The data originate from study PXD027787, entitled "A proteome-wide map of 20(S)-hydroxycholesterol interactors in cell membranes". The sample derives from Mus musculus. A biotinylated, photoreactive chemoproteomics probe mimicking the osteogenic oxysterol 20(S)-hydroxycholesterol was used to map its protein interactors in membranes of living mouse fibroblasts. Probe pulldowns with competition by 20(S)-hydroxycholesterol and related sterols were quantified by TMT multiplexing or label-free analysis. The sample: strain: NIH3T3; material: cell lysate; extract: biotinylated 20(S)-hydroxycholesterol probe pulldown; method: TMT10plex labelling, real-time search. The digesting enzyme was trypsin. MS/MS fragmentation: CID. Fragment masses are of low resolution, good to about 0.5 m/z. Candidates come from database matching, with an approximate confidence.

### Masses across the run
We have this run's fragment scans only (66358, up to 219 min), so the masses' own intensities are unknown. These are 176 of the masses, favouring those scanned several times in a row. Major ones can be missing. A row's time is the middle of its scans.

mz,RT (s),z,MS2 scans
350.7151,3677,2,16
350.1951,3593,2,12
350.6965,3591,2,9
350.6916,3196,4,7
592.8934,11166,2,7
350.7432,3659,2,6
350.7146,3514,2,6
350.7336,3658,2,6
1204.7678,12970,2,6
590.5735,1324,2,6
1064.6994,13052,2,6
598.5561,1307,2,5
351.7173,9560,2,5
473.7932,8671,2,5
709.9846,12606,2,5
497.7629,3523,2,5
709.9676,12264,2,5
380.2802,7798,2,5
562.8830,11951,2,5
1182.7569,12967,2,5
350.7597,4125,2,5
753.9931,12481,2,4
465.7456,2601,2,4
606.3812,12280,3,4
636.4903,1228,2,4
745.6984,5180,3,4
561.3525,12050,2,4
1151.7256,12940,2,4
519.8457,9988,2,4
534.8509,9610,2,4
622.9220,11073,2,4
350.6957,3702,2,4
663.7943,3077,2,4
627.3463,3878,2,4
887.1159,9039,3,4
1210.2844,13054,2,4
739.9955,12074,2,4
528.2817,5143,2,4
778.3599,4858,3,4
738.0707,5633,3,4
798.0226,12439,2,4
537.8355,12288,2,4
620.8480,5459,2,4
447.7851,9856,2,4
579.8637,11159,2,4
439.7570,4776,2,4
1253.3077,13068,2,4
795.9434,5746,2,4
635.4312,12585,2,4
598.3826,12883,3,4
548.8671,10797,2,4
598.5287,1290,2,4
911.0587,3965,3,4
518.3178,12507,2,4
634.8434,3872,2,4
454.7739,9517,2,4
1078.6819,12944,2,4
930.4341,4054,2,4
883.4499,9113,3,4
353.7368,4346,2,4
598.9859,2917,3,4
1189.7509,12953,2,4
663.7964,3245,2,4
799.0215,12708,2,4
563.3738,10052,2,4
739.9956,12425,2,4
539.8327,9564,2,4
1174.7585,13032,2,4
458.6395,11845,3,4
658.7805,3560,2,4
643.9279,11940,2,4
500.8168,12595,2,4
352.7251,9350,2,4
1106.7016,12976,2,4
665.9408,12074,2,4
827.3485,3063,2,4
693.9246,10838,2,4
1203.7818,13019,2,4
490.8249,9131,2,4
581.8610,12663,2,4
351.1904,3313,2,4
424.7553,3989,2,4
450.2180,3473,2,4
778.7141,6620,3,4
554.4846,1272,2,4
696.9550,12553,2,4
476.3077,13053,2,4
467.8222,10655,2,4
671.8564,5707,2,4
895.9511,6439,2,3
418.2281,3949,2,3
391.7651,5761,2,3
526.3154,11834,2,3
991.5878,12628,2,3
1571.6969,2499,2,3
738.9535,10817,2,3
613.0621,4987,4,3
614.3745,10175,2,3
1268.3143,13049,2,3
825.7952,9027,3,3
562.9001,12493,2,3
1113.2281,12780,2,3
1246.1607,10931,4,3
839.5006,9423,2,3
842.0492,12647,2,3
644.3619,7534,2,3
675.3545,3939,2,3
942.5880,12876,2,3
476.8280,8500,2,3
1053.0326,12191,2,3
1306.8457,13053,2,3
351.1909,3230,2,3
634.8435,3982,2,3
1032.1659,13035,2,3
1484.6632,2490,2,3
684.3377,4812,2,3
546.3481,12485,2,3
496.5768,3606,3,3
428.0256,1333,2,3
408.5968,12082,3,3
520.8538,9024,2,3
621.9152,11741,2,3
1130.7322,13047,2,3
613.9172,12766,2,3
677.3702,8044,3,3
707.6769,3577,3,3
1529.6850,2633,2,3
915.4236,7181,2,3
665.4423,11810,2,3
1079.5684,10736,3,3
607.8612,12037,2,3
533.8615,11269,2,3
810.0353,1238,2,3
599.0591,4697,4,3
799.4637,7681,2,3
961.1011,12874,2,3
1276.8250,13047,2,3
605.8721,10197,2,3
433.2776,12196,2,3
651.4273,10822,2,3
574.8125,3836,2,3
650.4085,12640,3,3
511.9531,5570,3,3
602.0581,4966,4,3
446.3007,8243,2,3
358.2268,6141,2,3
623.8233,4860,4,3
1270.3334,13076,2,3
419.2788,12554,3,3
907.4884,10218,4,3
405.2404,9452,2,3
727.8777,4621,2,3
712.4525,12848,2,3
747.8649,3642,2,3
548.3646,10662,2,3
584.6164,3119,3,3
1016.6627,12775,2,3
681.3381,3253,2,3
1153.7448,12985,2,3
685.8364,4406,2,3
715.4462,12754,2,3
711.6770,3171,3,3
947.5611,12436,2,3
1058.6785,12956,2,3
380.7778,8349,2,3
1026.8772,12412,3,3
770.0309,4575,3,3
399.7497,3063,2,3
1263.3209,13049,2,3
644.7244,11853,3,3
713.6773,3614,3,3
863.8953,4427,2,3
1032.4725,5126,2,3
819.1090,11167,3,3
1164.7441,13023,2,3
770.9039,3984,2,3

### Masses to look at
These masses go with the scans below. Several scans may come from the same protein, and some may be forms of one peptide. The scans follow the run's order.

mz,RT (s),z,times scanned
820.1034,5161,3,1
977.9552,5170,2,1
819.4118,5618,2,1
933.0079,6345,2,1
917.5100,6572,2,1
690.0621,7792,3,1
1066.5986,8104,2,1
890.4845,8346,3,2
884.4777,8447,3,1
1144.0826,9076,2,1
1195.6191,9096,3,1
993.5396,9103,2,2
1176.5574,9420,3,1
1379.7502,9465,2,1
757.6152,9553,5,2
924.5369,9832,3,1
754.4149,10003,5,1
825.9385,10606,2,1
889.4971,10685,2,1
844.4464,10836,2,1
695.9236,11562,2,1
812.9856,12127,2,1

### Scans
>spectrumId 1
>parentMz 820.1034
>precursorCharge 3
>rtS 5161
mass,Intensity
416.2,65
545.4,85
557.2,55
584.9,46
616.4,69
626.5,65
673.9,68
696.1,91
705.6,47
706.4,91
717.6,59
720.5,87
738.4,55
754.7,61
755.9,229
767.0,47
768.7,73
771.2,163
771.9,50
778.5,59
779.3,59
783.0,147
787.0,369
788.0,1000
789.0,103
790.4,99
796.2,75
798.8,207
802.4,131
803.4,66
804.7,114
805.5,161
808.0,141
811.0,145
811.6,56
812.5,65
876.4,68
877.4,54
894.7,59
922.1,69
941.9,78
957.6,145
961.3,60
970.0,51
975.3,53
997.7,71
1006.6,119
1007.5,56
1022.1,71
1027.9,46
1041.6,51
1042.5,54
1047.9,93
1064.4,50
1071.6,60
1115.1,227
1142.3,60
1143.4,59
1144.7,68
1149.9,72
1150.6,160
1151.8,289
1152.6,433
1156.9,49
Candidate peptides:
* (tmt)-SVEAGGSTEGK(tmt)YEEEAK(tmt): secure, 99%
Protein: Solute carrier family 23 member 2 (Slc23a2, Q9EPR4)
Assignments: 416.2 b2 | 545.4 b3 | 616.4 b4 | 706.4 y8++ | 771.2 y9++ | 922.1 y13++ | 957.6 y14++ | 1006.6 b15++ | 1022.1 y15++ | 1071.6 y16++

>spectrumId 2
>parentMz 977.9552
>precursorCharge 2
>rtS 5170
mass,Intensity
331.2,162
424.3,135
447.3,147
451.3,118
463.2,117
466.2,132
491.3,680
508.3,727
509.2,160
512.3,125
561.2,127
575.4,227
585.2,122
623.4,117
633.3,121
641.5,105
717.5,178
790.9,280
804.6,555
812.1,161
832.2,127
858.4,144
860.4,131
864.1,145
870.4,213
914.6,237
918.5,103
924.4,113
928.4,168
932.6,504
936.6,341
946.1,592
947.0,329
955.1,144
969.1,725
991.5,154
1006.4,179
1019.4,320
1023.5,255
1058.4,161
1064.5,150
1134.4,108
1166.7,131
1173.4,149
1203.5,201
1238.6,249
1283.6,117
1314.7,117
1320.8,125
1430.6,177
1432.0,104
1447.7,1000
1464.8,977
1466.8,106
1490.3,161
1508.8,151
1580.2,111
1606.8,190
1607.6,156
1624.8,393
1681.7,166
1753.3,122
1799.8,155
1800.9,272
Candidate peptides:
* (tmt)-TC(cam)PESQSPSEDSFVR: secure, 99%
Protein: Isoform 2 of Solute carrier organic anion transporter family member 3A1 (Slco3a1, Q8R3L5-2)
Assignments: 331.2 b1 | 463.2 a2 | 491.3 b2 | 508.3 y4 | 509.2 y4 isotope | 512.3 y9++ | 623.4 y5 | 717.5 b4 | 804.6 b5 | 914.6 b6-H2O | 918.5 y8-H2O | 932.6 b6 | 936.6 y8 | 969.1 prec-H2O++ | 991.5 a7 | 1006.4 y9-NH3 | 1019.4 b7 | 1023.5 y9 | 1203.5 b9 | 1238.6 y11 | 1314.7 b10-H2O | 1430.6 b11-NH3 | 1447.7 b11 | 1464.8 y13 | 1606.8 y14-H2O | 1624.8 y14 | 1681.7 b13

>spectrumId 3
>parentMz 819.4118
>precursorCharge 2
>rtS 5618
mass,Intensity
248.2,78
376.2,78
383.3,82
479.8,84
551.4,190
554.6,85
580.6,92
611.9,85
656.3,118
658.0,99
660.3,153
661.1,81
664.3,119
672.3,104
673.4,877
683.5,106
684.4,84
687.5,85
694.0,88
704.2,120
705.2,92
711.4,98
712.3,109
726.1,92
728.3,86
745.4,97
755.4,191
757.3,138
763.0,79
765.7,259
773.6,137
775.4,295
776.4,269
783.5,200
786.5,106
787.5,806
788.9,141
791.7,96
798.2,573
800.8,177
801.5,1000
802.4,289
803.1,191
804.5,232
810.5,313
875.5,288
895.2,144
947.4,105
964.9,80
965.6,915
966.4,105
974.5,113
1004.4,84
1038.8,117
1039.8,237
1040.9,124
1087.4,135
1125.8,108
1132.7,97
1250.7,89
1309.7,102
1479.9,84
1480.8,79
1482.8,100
Candidate peptides:
* (tmt)-GTYLVSDC(cam)PSPGR: secure, 99%
Protein: Tumor necrosis factor receptor superfamily member 1A (Tnfrsf1a, P25118)
Assignments: 551.4 b3 | 664.3 b4 | 673.4 y6 | 810.5 prec-H2O++ | 875.5 y8 | 965.6 b7 | 966.4 b7 isotope | 974.5 y9 | 1250.7 y11 | 1309.7 b10

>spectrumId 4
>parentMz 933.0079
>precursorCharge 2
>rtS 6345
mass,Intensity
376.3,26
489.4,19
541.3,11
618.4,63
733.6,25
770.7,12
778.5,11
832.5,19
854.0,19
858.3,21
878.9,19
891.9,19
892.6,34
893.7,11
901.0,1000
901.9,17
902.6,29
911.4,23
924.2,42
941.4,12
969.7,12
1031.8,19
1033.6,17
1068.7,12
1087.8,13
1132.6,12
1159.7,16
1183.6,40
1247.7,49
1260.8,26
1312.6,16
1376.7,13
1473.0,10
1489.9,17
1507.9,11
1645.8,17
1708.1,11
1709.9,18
Candidate peptides:
* (tmt)-VM(ox)ETQAQVDELK(tmt): secure, 99%
Protein: Vesicle-associated membrane protein 7 (Vamp7, P70280)
Assignments: 376.3 y1 | 618.4 y3 | 733.6 y4 | 924.2 prec-H2O++ | 1132.6 b8 | 1247.7 b9 | 1260.8 y9 | 1376.7 b10

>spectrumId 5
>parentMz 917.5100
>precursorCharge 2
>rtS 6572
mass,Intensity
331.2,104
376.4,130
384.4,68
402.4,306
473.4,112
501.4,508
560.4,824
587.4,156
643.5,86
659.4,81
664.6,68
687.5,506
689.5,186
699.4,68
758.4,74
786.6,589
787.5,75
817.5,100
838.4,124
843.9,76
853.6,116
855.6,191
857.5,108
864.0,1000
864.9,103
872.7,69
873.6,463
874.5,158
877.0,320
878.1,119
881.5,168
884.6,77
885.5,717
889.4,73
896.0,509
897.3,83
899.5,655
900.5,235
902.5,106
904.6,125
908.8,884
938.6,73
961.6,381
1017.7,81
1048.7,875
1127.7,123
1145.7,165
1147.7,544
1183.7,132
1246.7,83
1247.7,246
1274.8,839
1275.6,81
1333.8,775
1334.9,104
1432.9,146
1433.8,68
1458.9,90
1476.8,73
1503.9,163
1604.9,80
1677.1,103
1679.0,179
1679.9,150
Candidate peptides:
* (tmt)-TAVWVSGSQEPSK(tmt): secure, 99%
Protein: Endothelial protein C receptor (Procr, Q64695)
Assignments: 331.2 b1 | 376.4 y1 | 384.4 b2-H2O | 402.4 b2 | 473.4 a3 | 501.4 b3 | 560.4 y3 | 659.4 a4 | 687.5 b4 | 689.5 y4 | 786.6 b5 | 787.5 b5 isotope | 817.5 y5 | 855.6 b6-H2O | 873.6 b6 | 874.5 b6 isotope | 904.6 y6 | 908.8 prec-H2O++ | 961.6 y7 | 1017.7 b8 | 1048.7 y8 | 1127.7 b9-H2O | 1145.7 b9 | 1147.7 y9 | 1274.8 b10 | 1275.6 b10 isotope | 1333.8 y10 | 1334.9 y10 isotope | 1432.9 y11 | 1433.8 y11 isotope | 1458.9 b12 | 1503.9 y12

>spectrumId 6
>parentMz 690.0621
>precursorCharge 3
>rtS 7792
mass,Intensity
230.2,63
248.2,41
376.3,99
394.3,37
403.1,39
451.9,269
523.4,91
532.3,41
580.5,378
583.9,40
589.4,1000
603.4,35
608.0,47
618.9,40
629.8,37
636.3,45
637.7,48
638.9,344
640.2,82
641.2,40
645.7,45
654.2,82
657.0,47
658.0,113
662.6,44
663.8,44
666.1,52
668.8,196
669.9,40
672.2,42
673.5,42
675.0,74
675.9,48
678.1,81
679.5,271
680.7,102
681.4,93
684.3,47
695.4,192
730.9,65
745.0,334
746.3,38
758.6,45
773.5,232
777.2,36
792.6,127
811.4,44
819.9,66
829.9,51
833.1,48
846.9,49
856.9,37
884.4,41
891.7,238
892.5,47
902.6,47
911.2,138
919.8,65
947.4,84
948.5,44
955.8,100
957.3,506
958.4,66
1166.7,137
Candidate peptides:
* (tmt)-AEK(tmt)DC(cam)DVLVGFK(tmt): secure, 99%
Protein: Serine incorporator 3 (Serinc3, Q9QZI9)
Assignments: 376.3 y1 | 394.3 b3++ | 451.9 b4++ | 523.4 y2 | 580.5 y3 | 583.9 y8++ | 589.4 b6++ | 638.9 b7++ | 679.5 y4 | 695.4 b8++ | 745.0 b9++ | 773.5 b10++ | 792.6 y5 | 819.9 y10++ | 846.9 b11++ | 891.7 y6 | 892.5 y6 isotope | 902.6 b4 | 1166.7 y8

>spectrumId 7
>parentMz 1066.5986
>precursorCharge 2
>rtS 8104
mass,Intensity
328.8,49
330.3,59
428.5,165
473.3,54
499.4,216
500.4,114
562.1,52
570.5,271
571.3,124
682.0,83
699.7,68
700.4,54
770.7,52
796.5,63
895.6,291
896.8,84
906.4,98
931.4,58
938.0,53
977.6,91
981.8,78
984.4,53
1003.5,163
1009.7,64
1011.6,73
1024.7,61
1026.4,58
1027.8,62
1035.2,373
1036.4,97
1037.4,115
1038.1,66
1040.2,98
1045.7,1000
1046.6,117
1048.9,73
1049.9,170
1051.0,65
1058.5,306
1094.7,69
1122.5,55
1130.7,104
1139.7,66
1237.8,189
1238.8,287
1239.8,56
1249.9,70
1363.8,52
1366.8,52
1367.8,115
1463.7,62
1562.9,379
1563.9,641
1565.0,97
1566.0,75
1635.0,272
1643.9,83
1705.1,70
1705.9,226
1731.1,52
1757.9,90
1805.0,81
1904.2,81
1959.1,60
Candidate peptides:
* (tmt)-VVAAPVEPEQLAGPELQR: secure, 99%
Protein: Peptide deformylase, mitochondrial (Pdf, S4R2K0)
Assignments: 428.5 b2 | 499.4 b3 | 562.1 y10-H2O++ | 570.5 b4 | 571.3 b4 isotope | 770.7 y7 | 895.6 b7 | 896.8 b7 isotope | 1011.6 y9 | 1058.5 prec-NH3++ | 1237.8 y11 | 1249.9 b10 | 1366.8 y12 | 1562.9 y14 | 1705.1 y16

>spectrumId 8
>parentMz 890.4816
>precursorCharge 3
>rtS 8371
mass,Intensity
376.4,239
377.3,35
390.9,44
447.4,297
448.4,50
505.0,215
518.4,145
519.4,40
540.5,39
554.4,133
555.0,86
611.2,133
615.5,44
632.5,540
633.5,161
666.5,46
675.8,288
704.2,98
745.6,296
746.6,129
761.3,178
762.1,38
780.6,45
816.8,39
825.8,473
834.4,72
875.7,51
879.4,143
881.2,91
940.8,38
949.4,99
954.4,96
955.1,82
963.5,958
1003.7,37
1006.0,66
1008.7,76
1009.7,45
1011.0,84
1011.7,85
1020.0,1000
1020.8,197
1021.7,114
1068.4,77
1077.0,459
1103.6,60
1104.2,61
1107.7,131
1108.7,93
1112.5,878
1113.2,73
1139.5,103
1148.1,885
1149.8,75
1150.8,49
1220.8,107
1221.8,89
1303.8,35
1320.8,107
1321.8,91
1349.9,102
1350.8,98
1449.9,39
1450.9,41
Candidate peptides:
* (tmt)-LGEHNIDVLEGNEQFINAAK(tmt): secure, 99%
Protein: Trypsin (P00761, Sus scrofa), a common contaminant
Assignments: 376.4 y1 | 377.3 y1 isotope | 390.9 b5++ | 447.4 y2 | 448.4 y2 isotope | 505.0 b7++ | 518.4 y3 | 519.4 y3 isotope | 554.4 b8++ | 611.2 b9++ | 615.5 y4-NH3 | 632.5 y4 | 633.5 y4 isotope | 666.5 b4 | 675.8 b10++ | 704.2 b11++ | 745.6 y5 | 746.6 y5 isotope | 761.3 b12++ | 780.6 b5 | 825.8 b13++ | 963.5 b15++ | 1003.7 y7-NH3 | 1008.7 b7 | 1009.7 b7 isotope | 1020.0 b16++ | 1020.8 y7 | 1021.7 y7 isotope | 1077.0 b17++ | 1107.7 b8 | 1108.7 b8 isotope | 1112.5 b18++ | 1149.8 y8 | 1150.8 y8 isotope | 1220.8 b9 | 1221.8 b9 isotope | 1303.8 y10-NH3 | 1320.8 y10 | 1321.8 y10 isotope | 1349.9 b10 | 1350.8 b10 isotope | 1449.9 y11 | 1450.9 y11 isotope

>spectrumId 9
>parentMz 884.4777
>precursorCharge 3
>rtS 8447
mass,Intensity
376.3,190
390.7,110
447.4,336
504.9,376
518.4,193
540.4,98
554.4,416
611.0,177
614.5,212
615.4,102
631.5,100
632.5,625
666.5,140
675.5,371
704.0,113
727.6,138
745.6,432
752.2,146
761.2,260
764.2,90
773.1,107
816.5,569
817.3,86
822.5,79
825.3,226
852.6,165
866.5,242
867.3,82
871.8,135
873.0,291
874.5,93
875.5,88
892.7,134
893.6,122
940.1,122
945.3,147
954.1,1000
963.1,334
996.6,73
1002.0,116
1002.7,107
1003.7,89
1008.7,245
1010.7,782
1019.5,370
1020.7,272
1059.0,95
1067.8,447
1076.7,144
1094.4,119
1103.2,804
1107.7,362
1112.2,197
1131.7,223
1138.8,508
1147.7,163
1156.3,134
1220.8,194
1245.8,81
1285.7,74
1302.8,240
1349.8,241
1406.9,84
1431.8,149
Candidate peptides: no confident match

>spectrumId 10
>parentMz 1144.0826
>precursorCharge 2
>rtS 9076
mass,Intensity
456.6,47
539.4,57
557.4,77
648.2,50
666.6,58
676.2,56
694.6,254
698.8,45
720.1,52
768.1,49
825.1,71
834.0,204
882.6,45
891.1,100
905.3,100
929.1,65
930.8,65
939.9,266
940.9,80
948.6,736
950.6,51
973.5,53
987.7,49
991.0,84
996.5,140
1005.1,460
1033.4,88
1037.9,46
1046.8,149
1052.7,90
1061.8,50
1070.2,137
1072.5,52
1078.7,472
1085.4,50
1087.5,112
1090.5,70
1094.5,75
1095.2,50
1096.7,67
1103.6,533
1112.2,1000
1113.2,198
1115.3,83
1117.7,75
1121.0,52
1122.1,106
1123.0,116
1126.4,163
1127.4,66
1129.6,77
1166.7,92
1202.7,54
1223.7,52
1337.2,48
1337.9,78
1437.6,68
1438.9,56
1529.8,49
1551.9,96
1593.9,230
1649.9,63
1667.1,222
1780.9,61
Candidate peptides:
* (tmt)-IITHPNFNGNTLDNDIM(ox)L: secure, 99%
Protein: Trypsin (P00761, Sus scrofa), a common contaminant
Assignments: 456.6 b2 | 539.4 b3-H2O | 557.4 b3 | 666.6 a4 | 694.6 b4 | 834.0 b13++ | 891.1 b14++ | 948.6 b15++ | 950.6 y8 | 1005.1 b16++ | 1052.7 b7 | 1078.7 b17++ | 1103.6 y10-H2O | 1166.7 b8 | 1223.7 b9 | 1337.9 b10 | 1438.9 b11 | 1551.9 b12 | 1593.9 y14 | 1649.9 b13-NH3 | 1667.1 b13 | 1780.9 b14

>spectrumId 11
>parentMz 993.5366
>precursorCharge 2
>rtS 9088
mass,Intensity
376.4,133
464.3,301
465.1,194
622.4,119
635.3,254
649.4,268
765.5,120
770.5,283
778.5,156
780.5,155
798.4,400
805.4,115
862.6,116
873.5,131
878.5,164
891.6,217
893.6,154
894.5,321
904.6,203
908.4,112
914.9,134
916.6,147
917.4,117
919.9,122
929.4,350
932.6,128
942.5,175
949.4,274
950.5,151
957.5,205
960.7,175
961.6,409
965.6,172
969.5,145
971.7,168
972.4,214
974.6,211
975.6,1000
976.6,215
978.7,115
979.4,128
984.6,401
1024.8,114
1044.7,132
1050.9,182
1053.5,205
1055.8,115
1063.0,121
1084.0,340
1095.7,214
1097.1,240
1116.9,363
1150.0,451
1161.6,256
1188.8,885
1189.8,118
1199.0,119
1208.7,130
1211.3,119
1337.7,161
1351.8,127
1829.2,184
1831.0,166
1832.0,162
Candidate peptides:
* (tmt)-SSGSSYPSLLQ(deam)C(cam)LK(tmt): favoured, 65%
Protein: Trypsin (P00761, Sus scrofa), a common contaminant, if the peptide is right
Assignments: 376.4 y1 | 635.3 b5 | 649.4 y3 | 770.5 a6 | 778.5 y4 | 780.5 b6-H2O | 798.4 b6 | 873.5 y5-H2O | 891.6 y5 | 984.6 prec-H2O++ | 1095.7 b9 | 1188.8 y8 | 1189.8 y8 isotope | 1208.7 b10 | 1337.7 b11 | 1351.8 y9

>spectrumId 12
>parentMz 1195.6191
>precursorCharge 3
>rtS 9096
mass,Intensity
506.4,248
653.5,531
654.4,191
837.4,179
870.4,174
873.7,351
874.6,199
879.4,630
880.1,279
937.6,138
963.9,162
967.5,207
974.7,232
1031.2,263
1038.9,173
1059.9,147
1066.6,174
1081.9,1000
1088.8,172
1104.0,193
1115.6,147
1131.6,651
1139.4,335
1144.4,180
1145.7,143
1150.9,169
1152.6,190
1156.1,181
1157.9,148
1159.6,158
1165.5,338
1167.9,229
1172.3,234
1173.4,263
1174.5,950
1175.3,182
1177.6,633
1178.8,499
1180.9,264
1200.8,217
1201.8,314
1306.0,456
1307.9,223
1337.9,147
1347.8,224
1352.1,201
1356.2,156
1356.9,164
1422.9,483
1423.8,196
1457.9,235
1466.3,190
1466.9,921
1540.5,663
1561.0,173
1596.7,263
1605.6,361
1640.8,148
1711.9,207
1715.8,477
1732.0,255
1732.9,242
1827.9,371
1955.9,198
Candidate peptides:
* (tmt)-YLFPSEVELDC(cam)EDEAK(tmt)PETPTAVEK(tmt) isolated at M+1: secure, 99%
Protein: Transmembrane protein 128 (Tmem128, Q9CZB9)
Assignments: 506.4 b2 | 653.5 b3 | 654.4 b3 isotope | 837.4 b5 | 873.7 y6 | 874.6 y6 isotope | 879.4 y12++ | 974.7 y7 | 1081.9 y15++ | 1139.4 y16++ | 1200.8 y9 | 1306.0 b18++ | 1307.9 b9 | 1356.2 b19++ | 1422.9 b10 | 1423.8 b10 isotope | 1466.3 y22++ | 1596.7 y24++ | 1711.9 b12 | 1955.9 b14

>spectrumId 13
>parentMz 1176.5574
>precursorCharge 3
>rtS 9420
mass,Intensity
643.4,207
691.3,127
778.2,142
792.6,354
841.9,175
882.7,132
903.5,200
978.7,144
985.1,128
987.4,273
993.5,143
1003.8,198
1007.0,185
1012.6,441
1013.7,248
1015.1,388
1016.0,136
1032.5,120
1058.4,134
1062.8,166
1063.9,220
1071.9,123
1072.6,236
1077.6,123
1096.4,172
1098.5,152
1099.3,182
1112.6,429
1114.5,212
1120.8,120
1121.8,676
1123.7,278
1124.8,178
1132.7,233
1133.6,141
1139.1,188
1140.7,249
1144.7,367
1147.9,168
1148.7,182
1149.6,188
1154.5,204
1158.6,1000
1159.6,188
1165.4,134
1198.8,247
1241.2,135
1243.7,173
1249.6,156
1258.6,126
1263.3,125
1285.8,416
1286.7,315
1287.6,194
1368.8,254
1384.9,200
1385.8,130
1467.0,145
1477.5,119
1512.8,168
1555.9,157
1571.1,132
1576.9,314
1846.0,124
Candidate peptides:
* (tmt)-SC(cam)QGDSGGPVVC(cam)NGQLQGIVSWGYGC(cam)AQK(tmt): probable, 90%
Protein: Trypsin (P00761, Sus scrofa), a common contaminant
Assignments: 643.4 y9++ | 778.2 y12++ | 792.6 y5 | 903.5 b7-H2O | 978.7 b17-H2O++ or b8 | 1012.6 y7 | 1013.7 y7 isotope | 1072.6 b19++ | 1198.8 y8 | 1258.6 b22++ | 1285.8 y9 | 1286.7 y9 isotope | 1368.8 b24++ | 1384.9 y10 | 1385.8 y10 isotope | 1477.5 b26++ | 1512.8 b27++ | 1576.9 b28++ | 1846.0 b16

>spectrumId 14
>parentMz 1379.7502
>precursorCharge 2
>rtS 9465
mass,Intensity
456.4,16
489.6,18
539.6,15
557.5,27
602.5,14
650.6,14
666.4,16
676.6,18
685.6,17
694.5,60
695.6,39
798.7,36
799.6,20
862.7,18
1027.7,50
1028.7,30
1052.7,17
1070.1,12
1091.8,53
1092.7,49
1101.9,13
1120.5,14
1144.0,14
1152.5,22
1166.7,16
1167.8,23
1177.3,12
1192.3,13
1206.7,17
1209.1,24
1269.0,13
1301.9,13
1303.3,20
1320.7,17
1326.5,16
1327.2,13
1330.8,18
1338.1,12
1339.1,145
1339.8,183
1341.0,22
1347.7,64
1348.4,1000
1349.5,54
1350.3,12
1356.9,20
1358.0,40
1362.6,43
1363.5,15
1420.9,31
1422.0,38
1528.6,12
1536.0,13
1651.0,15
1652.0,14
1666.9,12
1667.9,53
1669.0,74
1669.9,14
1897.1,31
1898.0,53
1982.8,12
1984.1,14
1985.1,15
Candidate peptides:
* (tmt)-IITHPNFNGN(deam)TLDNDIM(ox)LIK(tmt): favoured, 65%
* (tmt)-IITHPNFN(deam)GNTLDNDIM(ox)LIK(tmt): outside chance, 15%
* (tmt)-IITHPNFNGNTLDN(deam)DIM(ox)LIK(tmt): outside chance, 15%
Protein: Trypsin (P00761, Sus scrofa), a common contaminant
Assignments for the first candidate: 557.5 b3 | 694.5 b4 | 862.7 y5 | 1091.8 y7 | 1420.9 y10 | 1422.0 b11-H2O | 1667.9 b13 | 1897.1 b15

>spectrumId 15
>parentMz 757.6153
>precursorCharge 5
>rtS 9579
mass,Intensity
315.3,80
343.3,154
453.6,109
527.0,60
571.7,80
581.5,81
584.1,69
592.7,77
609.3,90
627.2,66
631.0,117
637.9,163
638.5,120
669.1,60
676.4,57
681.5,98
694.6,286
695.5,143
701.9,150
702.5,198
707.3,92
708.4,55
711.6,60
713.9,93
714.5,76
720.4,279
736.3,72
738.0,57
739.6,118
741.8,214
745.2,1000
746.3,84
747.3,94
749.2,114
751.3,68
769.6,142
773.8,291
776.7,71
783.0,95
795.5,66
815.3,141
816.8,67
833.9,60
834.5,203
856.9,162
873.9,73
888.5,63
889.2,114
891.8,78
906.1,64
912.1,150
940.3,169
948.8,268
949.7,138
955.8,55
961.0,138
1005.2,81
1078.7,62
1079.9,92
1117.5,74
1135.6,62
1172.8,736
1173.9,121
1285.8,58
Against scan 10, this peptide measures about 1496.89 Da heavier. Shared peaks include scan 10's b4, b13++, b15++, b16++ and b17++.
Candidate peptides:
* (tmt)-IITHPNFNGNTLDNDIM(ox)LIK(tmt)LSSPATLNSR: probable, 90%
Protein: Trypsin (P00761, Sus scrofa), a common contaminant
Assignments: 315.3 a1 | 343.3 b1 | 453.6 b6++ | 527.0 b7++ | 584.1 b8++ | 676.4 b4-H2O | 694.6 b4 | 695.5 b4 isotope | 701.9 y11++ | 745.2 y18+++ | 776.7 b12++ | 783.0 y19+++ | 815.3 y13++ | 833.9 b13++ | 948.8 b15++ | 1005.2 b16++ | 1078.7 b17++

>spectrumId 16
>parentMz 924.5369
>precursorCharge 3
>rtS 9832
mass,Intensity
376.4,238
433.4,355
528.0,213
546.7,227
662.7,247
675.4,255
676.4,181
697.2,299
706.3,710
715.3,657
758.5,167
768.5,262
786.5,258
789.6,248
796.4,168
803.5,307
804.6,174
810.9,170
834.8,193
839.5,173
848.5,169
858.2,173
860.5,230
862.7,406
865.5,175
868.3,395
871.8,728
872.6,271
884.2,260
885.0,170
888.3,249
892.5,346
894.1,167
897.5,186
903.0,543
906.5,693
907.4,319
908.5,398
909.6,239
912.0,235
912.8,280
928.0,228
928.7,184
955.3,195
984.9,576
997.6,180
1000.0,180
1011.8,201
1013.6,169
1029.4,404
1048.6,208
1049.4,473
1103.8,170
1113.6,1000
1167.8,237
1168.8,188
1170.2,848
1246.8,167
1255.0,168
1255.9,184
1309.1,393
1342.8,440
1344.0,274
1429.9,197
Candidate peptides:
* (tmt)-AK(tmt)GPGAGGLSSSPSEILQELGK(tmt) isolated at M+1: secure, 99%
Protein: Glutaminase kidney isoform, mitochondrial (Gls, D3Z7P3)
Assignments: 376.4 y1 | 433.4 y2 | 528.0 b8++ | 662.7 b11-H2O++ | 675.4 y4 | 715.3 b12++ or y11++ | 786.5 y5-NH3 | 803.5 y5 | 804.6 y5 isotope | 862.7 b15-H2O++ | 871.8 b15++ | 928.0 b16++ | 984.9 b17++ | 997.6 b7 | 1029.4 y7 | 1113.6 b19++ | 1167.8 b9 | 1168.8 b9 isotope | 1255.0 b10 | 1342.8 y10 | 1344.0 y10 isotope | 1429.9 y11

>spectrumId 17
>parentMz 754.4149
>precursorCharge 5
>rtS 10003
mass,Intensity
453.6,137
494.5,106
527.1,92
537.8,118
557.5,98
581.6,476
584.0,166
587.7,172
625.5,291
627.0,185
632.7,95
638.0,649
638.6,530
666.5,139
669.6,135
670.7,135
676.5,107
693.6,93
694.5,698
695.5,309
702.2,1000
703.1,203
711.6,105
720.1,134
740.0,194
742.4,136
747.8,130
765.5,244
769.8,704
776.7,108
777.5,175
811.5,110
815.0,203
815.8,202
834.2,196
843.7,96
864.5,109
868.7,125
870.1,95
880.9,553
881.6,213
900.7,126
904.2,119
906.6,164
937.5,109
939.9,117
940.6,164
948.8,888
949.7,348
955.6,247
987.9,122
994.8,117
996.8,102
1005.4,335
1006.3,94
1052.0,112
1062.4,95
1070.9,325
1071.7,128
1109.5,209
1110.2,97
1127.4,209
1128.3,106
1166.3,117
Compared with scan 15, this peptide measures about 16.00 Da lighter. The peaks in common include scan 15's b4, b7++, b8++, b12++, b13++, b15++, b16++ and y11++. Shifted by that mass, divided by the ion's charge: scan 15's b17++ to 1070.9.
Candidate peptides:
* (tmt)-IITHPNFNGNTLDNDIMLIK(tmt)LSSPATLNSR: secure, 99%
Protein: Trypsin (P00761, Sus scrofa), a common contaminant
Assignments: 527.1 b7++ | 557.5 b3 | 584.0 b8++ | 669.6 b10++ | 676.5 b4-H2O | 694.5 b4 | 695.5 b4 isotope | 702.2 y11++ | 720.1 b11++ | 776.7 b12++ | 834.2 b13++ | 948.8 b15++ | 994.8 y16++ | 1005.4 b16++ | 1070.9 b17++ | 1127.4 b18++

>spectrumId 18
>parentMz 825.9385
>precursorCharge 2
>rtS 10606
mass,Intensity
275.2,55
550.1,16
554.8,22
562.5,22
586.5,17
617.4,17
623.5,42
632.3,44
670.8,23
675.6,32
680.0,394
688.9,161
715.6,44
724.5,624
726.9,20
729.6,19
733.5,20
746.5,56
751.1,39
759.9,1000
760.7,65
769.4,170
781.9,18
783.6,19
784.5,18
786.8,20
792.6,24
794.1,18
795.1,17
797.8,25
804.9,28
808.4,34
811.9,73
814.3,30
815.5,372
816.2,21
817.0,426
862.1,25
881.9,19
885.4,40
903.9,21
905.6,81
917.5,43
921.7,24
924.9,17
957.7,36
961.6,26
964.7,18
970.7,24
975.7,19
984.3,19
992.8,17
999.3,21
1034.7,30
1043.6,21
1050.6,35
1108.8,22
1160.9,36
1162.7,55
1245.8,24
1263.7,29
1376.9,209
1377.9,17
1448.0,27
Candidate peptides:
* (tmt)-YVNWIQ(deam)QTIAAN: probable, 95%
Protein: Trypsin (P00761, Sus scrofa), a common contaminant
Assignments: 275.2 y3 | 746.5 y7 | 792.6 b4 | 817.0 prec-H2O++ | 905.6 b5 | 1034.7 b6 | 1162.7 b7 | 1245.8 b8-H2O | 1263.7 b8 | 1376.9 b9 | 1377.9 b9 isotope

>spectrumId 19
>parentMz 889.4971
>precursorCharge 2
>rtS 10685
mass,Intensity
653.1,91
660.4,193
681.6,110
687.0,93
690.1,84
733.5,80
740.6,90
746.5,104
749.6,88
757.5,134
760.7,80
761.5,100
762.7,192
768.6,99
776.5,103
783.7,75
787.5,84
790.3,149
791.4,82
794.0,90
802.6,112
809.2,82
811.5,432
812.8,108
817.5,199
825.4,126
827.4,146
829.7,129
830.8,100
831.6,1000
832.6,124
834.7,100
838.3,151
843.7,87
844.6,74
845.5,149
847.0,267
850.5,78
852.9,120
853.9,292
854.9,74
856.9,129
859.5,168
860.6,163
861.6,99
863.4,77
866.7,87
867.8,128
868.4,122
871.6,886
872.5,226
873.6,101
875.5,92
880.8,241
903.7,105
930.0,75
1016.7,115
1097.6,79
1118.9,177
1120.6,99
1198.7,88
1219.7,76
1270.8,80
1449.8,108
Candidate peptides:
* (tmt)-VSEDGWISLWK(tmt): probable, 90%
Protein: Mitochondrial glutathione transporter SLC25A40 (Slc25a40, Q8BGP6)
Assignments: 660.4 b4 | 762.7 y4 | 875.5 y5 or a6 | 880.8 prec-H2O++ | 903.7 b6 | 1016.7 b7 | 1118.9 y7 | 1198.7 b9-H2O | 1449.8 y10

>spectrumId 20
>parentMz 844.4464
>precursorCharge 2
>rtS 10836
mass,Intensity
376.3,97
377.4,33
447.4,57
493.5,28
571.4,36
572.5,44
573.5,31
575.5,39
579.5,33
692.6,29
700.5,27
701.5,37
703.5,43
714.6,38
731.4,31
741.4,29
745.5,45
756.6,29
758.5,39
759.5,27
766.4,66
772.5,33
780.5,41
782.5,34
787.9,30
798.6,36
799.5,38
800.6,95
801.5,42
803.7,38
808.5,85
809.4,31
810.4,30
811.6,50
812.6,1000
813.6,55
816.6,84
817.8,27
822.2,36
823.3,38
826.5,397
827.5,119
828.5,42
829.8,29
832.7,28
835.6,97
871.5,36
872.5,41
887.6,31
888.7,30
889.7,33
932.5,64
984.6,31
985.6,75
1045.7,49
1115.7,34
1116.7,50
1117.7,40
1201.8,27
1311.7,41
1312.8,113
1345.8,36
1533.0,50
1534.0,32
Candidate peptides:
* (tmt)-NVQSSYM(ox)WAK(tmt): favoured, 65%
Protein: KIAA0319 (D130043K22Rik, Q3UFC3), if the peptide is right
Assignments: 376.3 y1 | 377.4 y1 isotope | 447.4 y2 | 571.4 b3 | 745.5 b5 | 780.5 y4 | 835.6 prec-H2O++ | 1312.8 b9

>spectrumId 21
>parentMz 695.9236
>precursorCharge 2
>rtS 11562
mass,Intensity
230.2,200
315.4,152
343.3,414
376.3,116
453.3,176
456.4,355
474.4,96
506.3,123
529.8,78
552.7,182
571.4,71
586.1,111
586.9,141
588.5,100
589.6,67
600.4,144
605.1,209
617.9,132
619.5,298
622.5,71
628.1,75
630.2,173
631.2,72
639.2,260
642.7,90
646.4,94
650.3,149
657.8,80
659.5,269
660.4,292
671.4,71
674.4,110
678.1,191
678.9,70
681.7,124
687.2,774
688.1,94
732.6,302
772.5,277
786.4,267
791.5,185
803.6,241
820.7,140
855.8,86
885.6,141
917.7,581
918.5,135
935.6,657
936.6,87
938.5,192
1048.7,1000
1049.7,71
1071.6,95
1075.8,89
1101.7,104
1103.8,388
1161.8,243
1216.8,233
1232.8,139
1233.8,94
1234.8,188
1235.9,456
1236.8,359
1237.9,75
Candidate peptides:
* (tmt)-LLYLANWIR: secure, 99%
Protein: ER lumen protein-retaining receptor 3 (Kdelr3, Q8R1L4)
Assignments: 315.4 a1 | 343.3 b1 | 456.4 b2 | 474.4 y3 | 571.4 y4-NH3 | 588.5 y4 | 619.5 b3 | 659.5 y5 | 687.2 prec-H2O++ | 732.6 b4 | 772.5 y6 | 803.6 b5 | 917.7 b6 | 935.6 y7 | 936.6 y7 isotope | 1048.7 y8 | 1049.7 y8 isotope | 1075.8 a7 | 1103.8 b7 | 1216.8 b8

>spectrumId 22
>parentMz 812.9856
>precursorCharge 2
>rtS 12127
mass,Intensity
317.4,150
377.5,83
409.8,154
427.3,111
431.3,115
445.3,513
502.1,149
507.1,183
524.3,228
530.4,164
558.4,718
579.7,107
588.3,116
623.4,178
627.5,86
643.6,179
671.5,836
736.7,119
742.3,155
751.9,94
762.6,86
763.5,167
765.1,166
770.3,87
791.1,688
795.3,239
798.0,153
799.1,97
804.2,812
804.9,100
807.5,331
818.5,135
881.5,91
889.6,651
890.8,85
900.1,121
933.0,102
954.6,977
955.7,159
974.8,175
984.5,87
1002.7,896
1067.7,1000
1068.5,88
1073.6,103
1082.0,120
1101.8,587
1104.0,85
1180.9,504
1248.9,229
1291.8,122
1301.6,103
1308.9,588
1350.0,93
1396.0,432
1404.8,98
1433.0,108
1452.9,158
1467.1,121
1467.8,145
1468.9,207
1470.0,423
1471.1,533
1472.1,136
Candidate peptides:
* (tmt)-SQILFALVFTTR: probable, 95%
* (tmt)-SQLLFALVFTTR: outside chance, 5%
Protein: ER lumen protein-retaining receptor 3 (Kdelr3, Q8R1L4) (or a close relative)
Assignments for the first candidate: 317.4 b1 | 427.3 b2-H2O | 445.3 b2 | 524.3 y4 | 530.4 a3 | 558.4 b3 | 623.4 y5 | 643.6 a4 | 671.5 b4 | 804.2 prec-H2O++ | 807.5 y7 | 818.5 b5 | 889.6 b6 | 890.8 b6 isotope | 954.6 y8 | 955.7 y8 isotope | 1002.7 b7 | 1067.7 y9 | 1068.5 y9 isotope | 1101.8 b8 | 1180.9 y10 | 1248.9 b9 | 1291.8 y11-NH3 | 1308.9 y11 | 1350.0 b10

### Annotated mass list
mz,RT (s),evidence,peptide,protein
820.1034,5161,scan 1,(tmt)-SVEAGGSTEGK(tmt)YEEEAK(tmt),Slc23a2
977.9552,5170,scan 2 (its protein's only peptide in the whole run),(tmt)-TC(cam)PESQSPSEDSFVR,Slco3a1 (rests on one peptide)
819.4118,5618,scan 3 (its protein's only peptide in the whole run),(tmt)-GTYLVSDC(cam)PSPGR,Tnfrsf1a (rests on one peptide)
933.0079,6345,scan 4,(tmt)-VM(ox)ETQAQVDELK(tmt),Vamp7
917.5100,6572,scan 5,(tmt)-TAVWVSGSQEPSK(tmt),Procr
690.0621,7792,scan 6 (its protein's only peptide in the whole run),(tmt)-AEK(tmt)DC(cam)DVLVGFK(tmt),Serinc3 (rests on one peptide)
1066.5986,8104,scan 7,(tmt)-VVAAPVEPEQLAGPELQR,Pdf
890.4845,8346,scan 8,(tmt)-LGEHNIDVLEGNEQFINAAK(tmt),"Trypsin (P00761) of Sus scrofa, a contaminant"
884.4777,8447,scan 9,unknown,-
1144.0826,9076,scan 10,(tmt)-IITHPNFNGNTLDNDIM(ox)L,"Trypsin (P00761) of Sus scrofa, a contaminant"
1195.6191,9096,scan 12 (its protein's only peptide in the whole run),(tmt)-YLFPSEVELDC(cam)EDEAK(tmt)PETPTAVEK(tmt) isolated at M+1,Tmem128 (rests on one peptide)
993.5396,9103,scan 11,(tmt)-SSGSSYPSLLQ(deam)C(cam)LK(tmt) (uncertain),"Trypsin (P00761) of Sus scrofa, a contaminant, if the peptide is right"
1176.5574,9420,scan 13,(tmt)-SC(cam)QGDSGGPVVC(cam)NGQLQGIVSWGYGC(cam)AQK(tmt),"Trypsin (P00761) of Sus scrofa, a contaminant"
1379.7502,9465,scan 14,(tmt)-IITHPNFNGN(deam)TLDNDIM(ox)LIK(tmt) (site uncertain),"Trypsin (P00761) of Sus scrofa, a contaminant"
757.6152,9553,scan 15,(tmt)-IITHPNFNGNTLDNDIM(ox)LIK(tmt)LSSPATLNSR,"Trypsin (P00761) of Sus scrofa, a contaminant"
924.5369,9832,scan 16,(tmt)-AK(tmt)GPGAGGLSSSPSEILQELGK(tmt) isolated at M+1,Gls
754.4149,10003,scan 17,(tmt)-IITHPNFNGNTLDNDIMLIK(tmt)LSSPATLNSR,"Trypsin (P00761) of Sus scrofa, a contaminant"
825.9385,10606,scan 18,(tmt)-YVNWIQ(deam)QTIAAN,"Trypsin (P00761) of Sus scrofa, a contaminant"
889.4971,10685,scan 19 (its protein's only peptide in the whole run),(tmt)-VSEDGWISLWK(tmt),Slc25a40 (rests on one peptide)
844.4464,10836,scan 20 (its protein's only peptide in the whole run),(tmt)-NVQSSYM(ox)WAK(tmt) (uncertain),"KIAA0319 (Q3UFC3), if the peptide is right (rests on one peptide)"
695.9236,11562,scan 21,(tmt)-LLYLANWIR,Kdelr3
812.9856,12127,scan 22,(tmt)-SQILFALVFTTR,Kdelr3 (or a close relative)

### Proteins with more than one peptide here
- Scans 8, 10, 13, 14, 15, 17 and 18: 6 peptides of Trypsin (P00761, Sus scrofa), a common contaminant. These scans cover residues 58-107, 180-208 and 220-231 of its 231 residues. Scan 11 may belong here too.
- Scans 21 and 22: 2 peptides of ER lumen protein-retaining receptor 3 (Kdelr3, Q8R1L4). These scans cover residues 36-47 and 160-168 of its 214 residues. 1 of the peptides could also come from a close relative.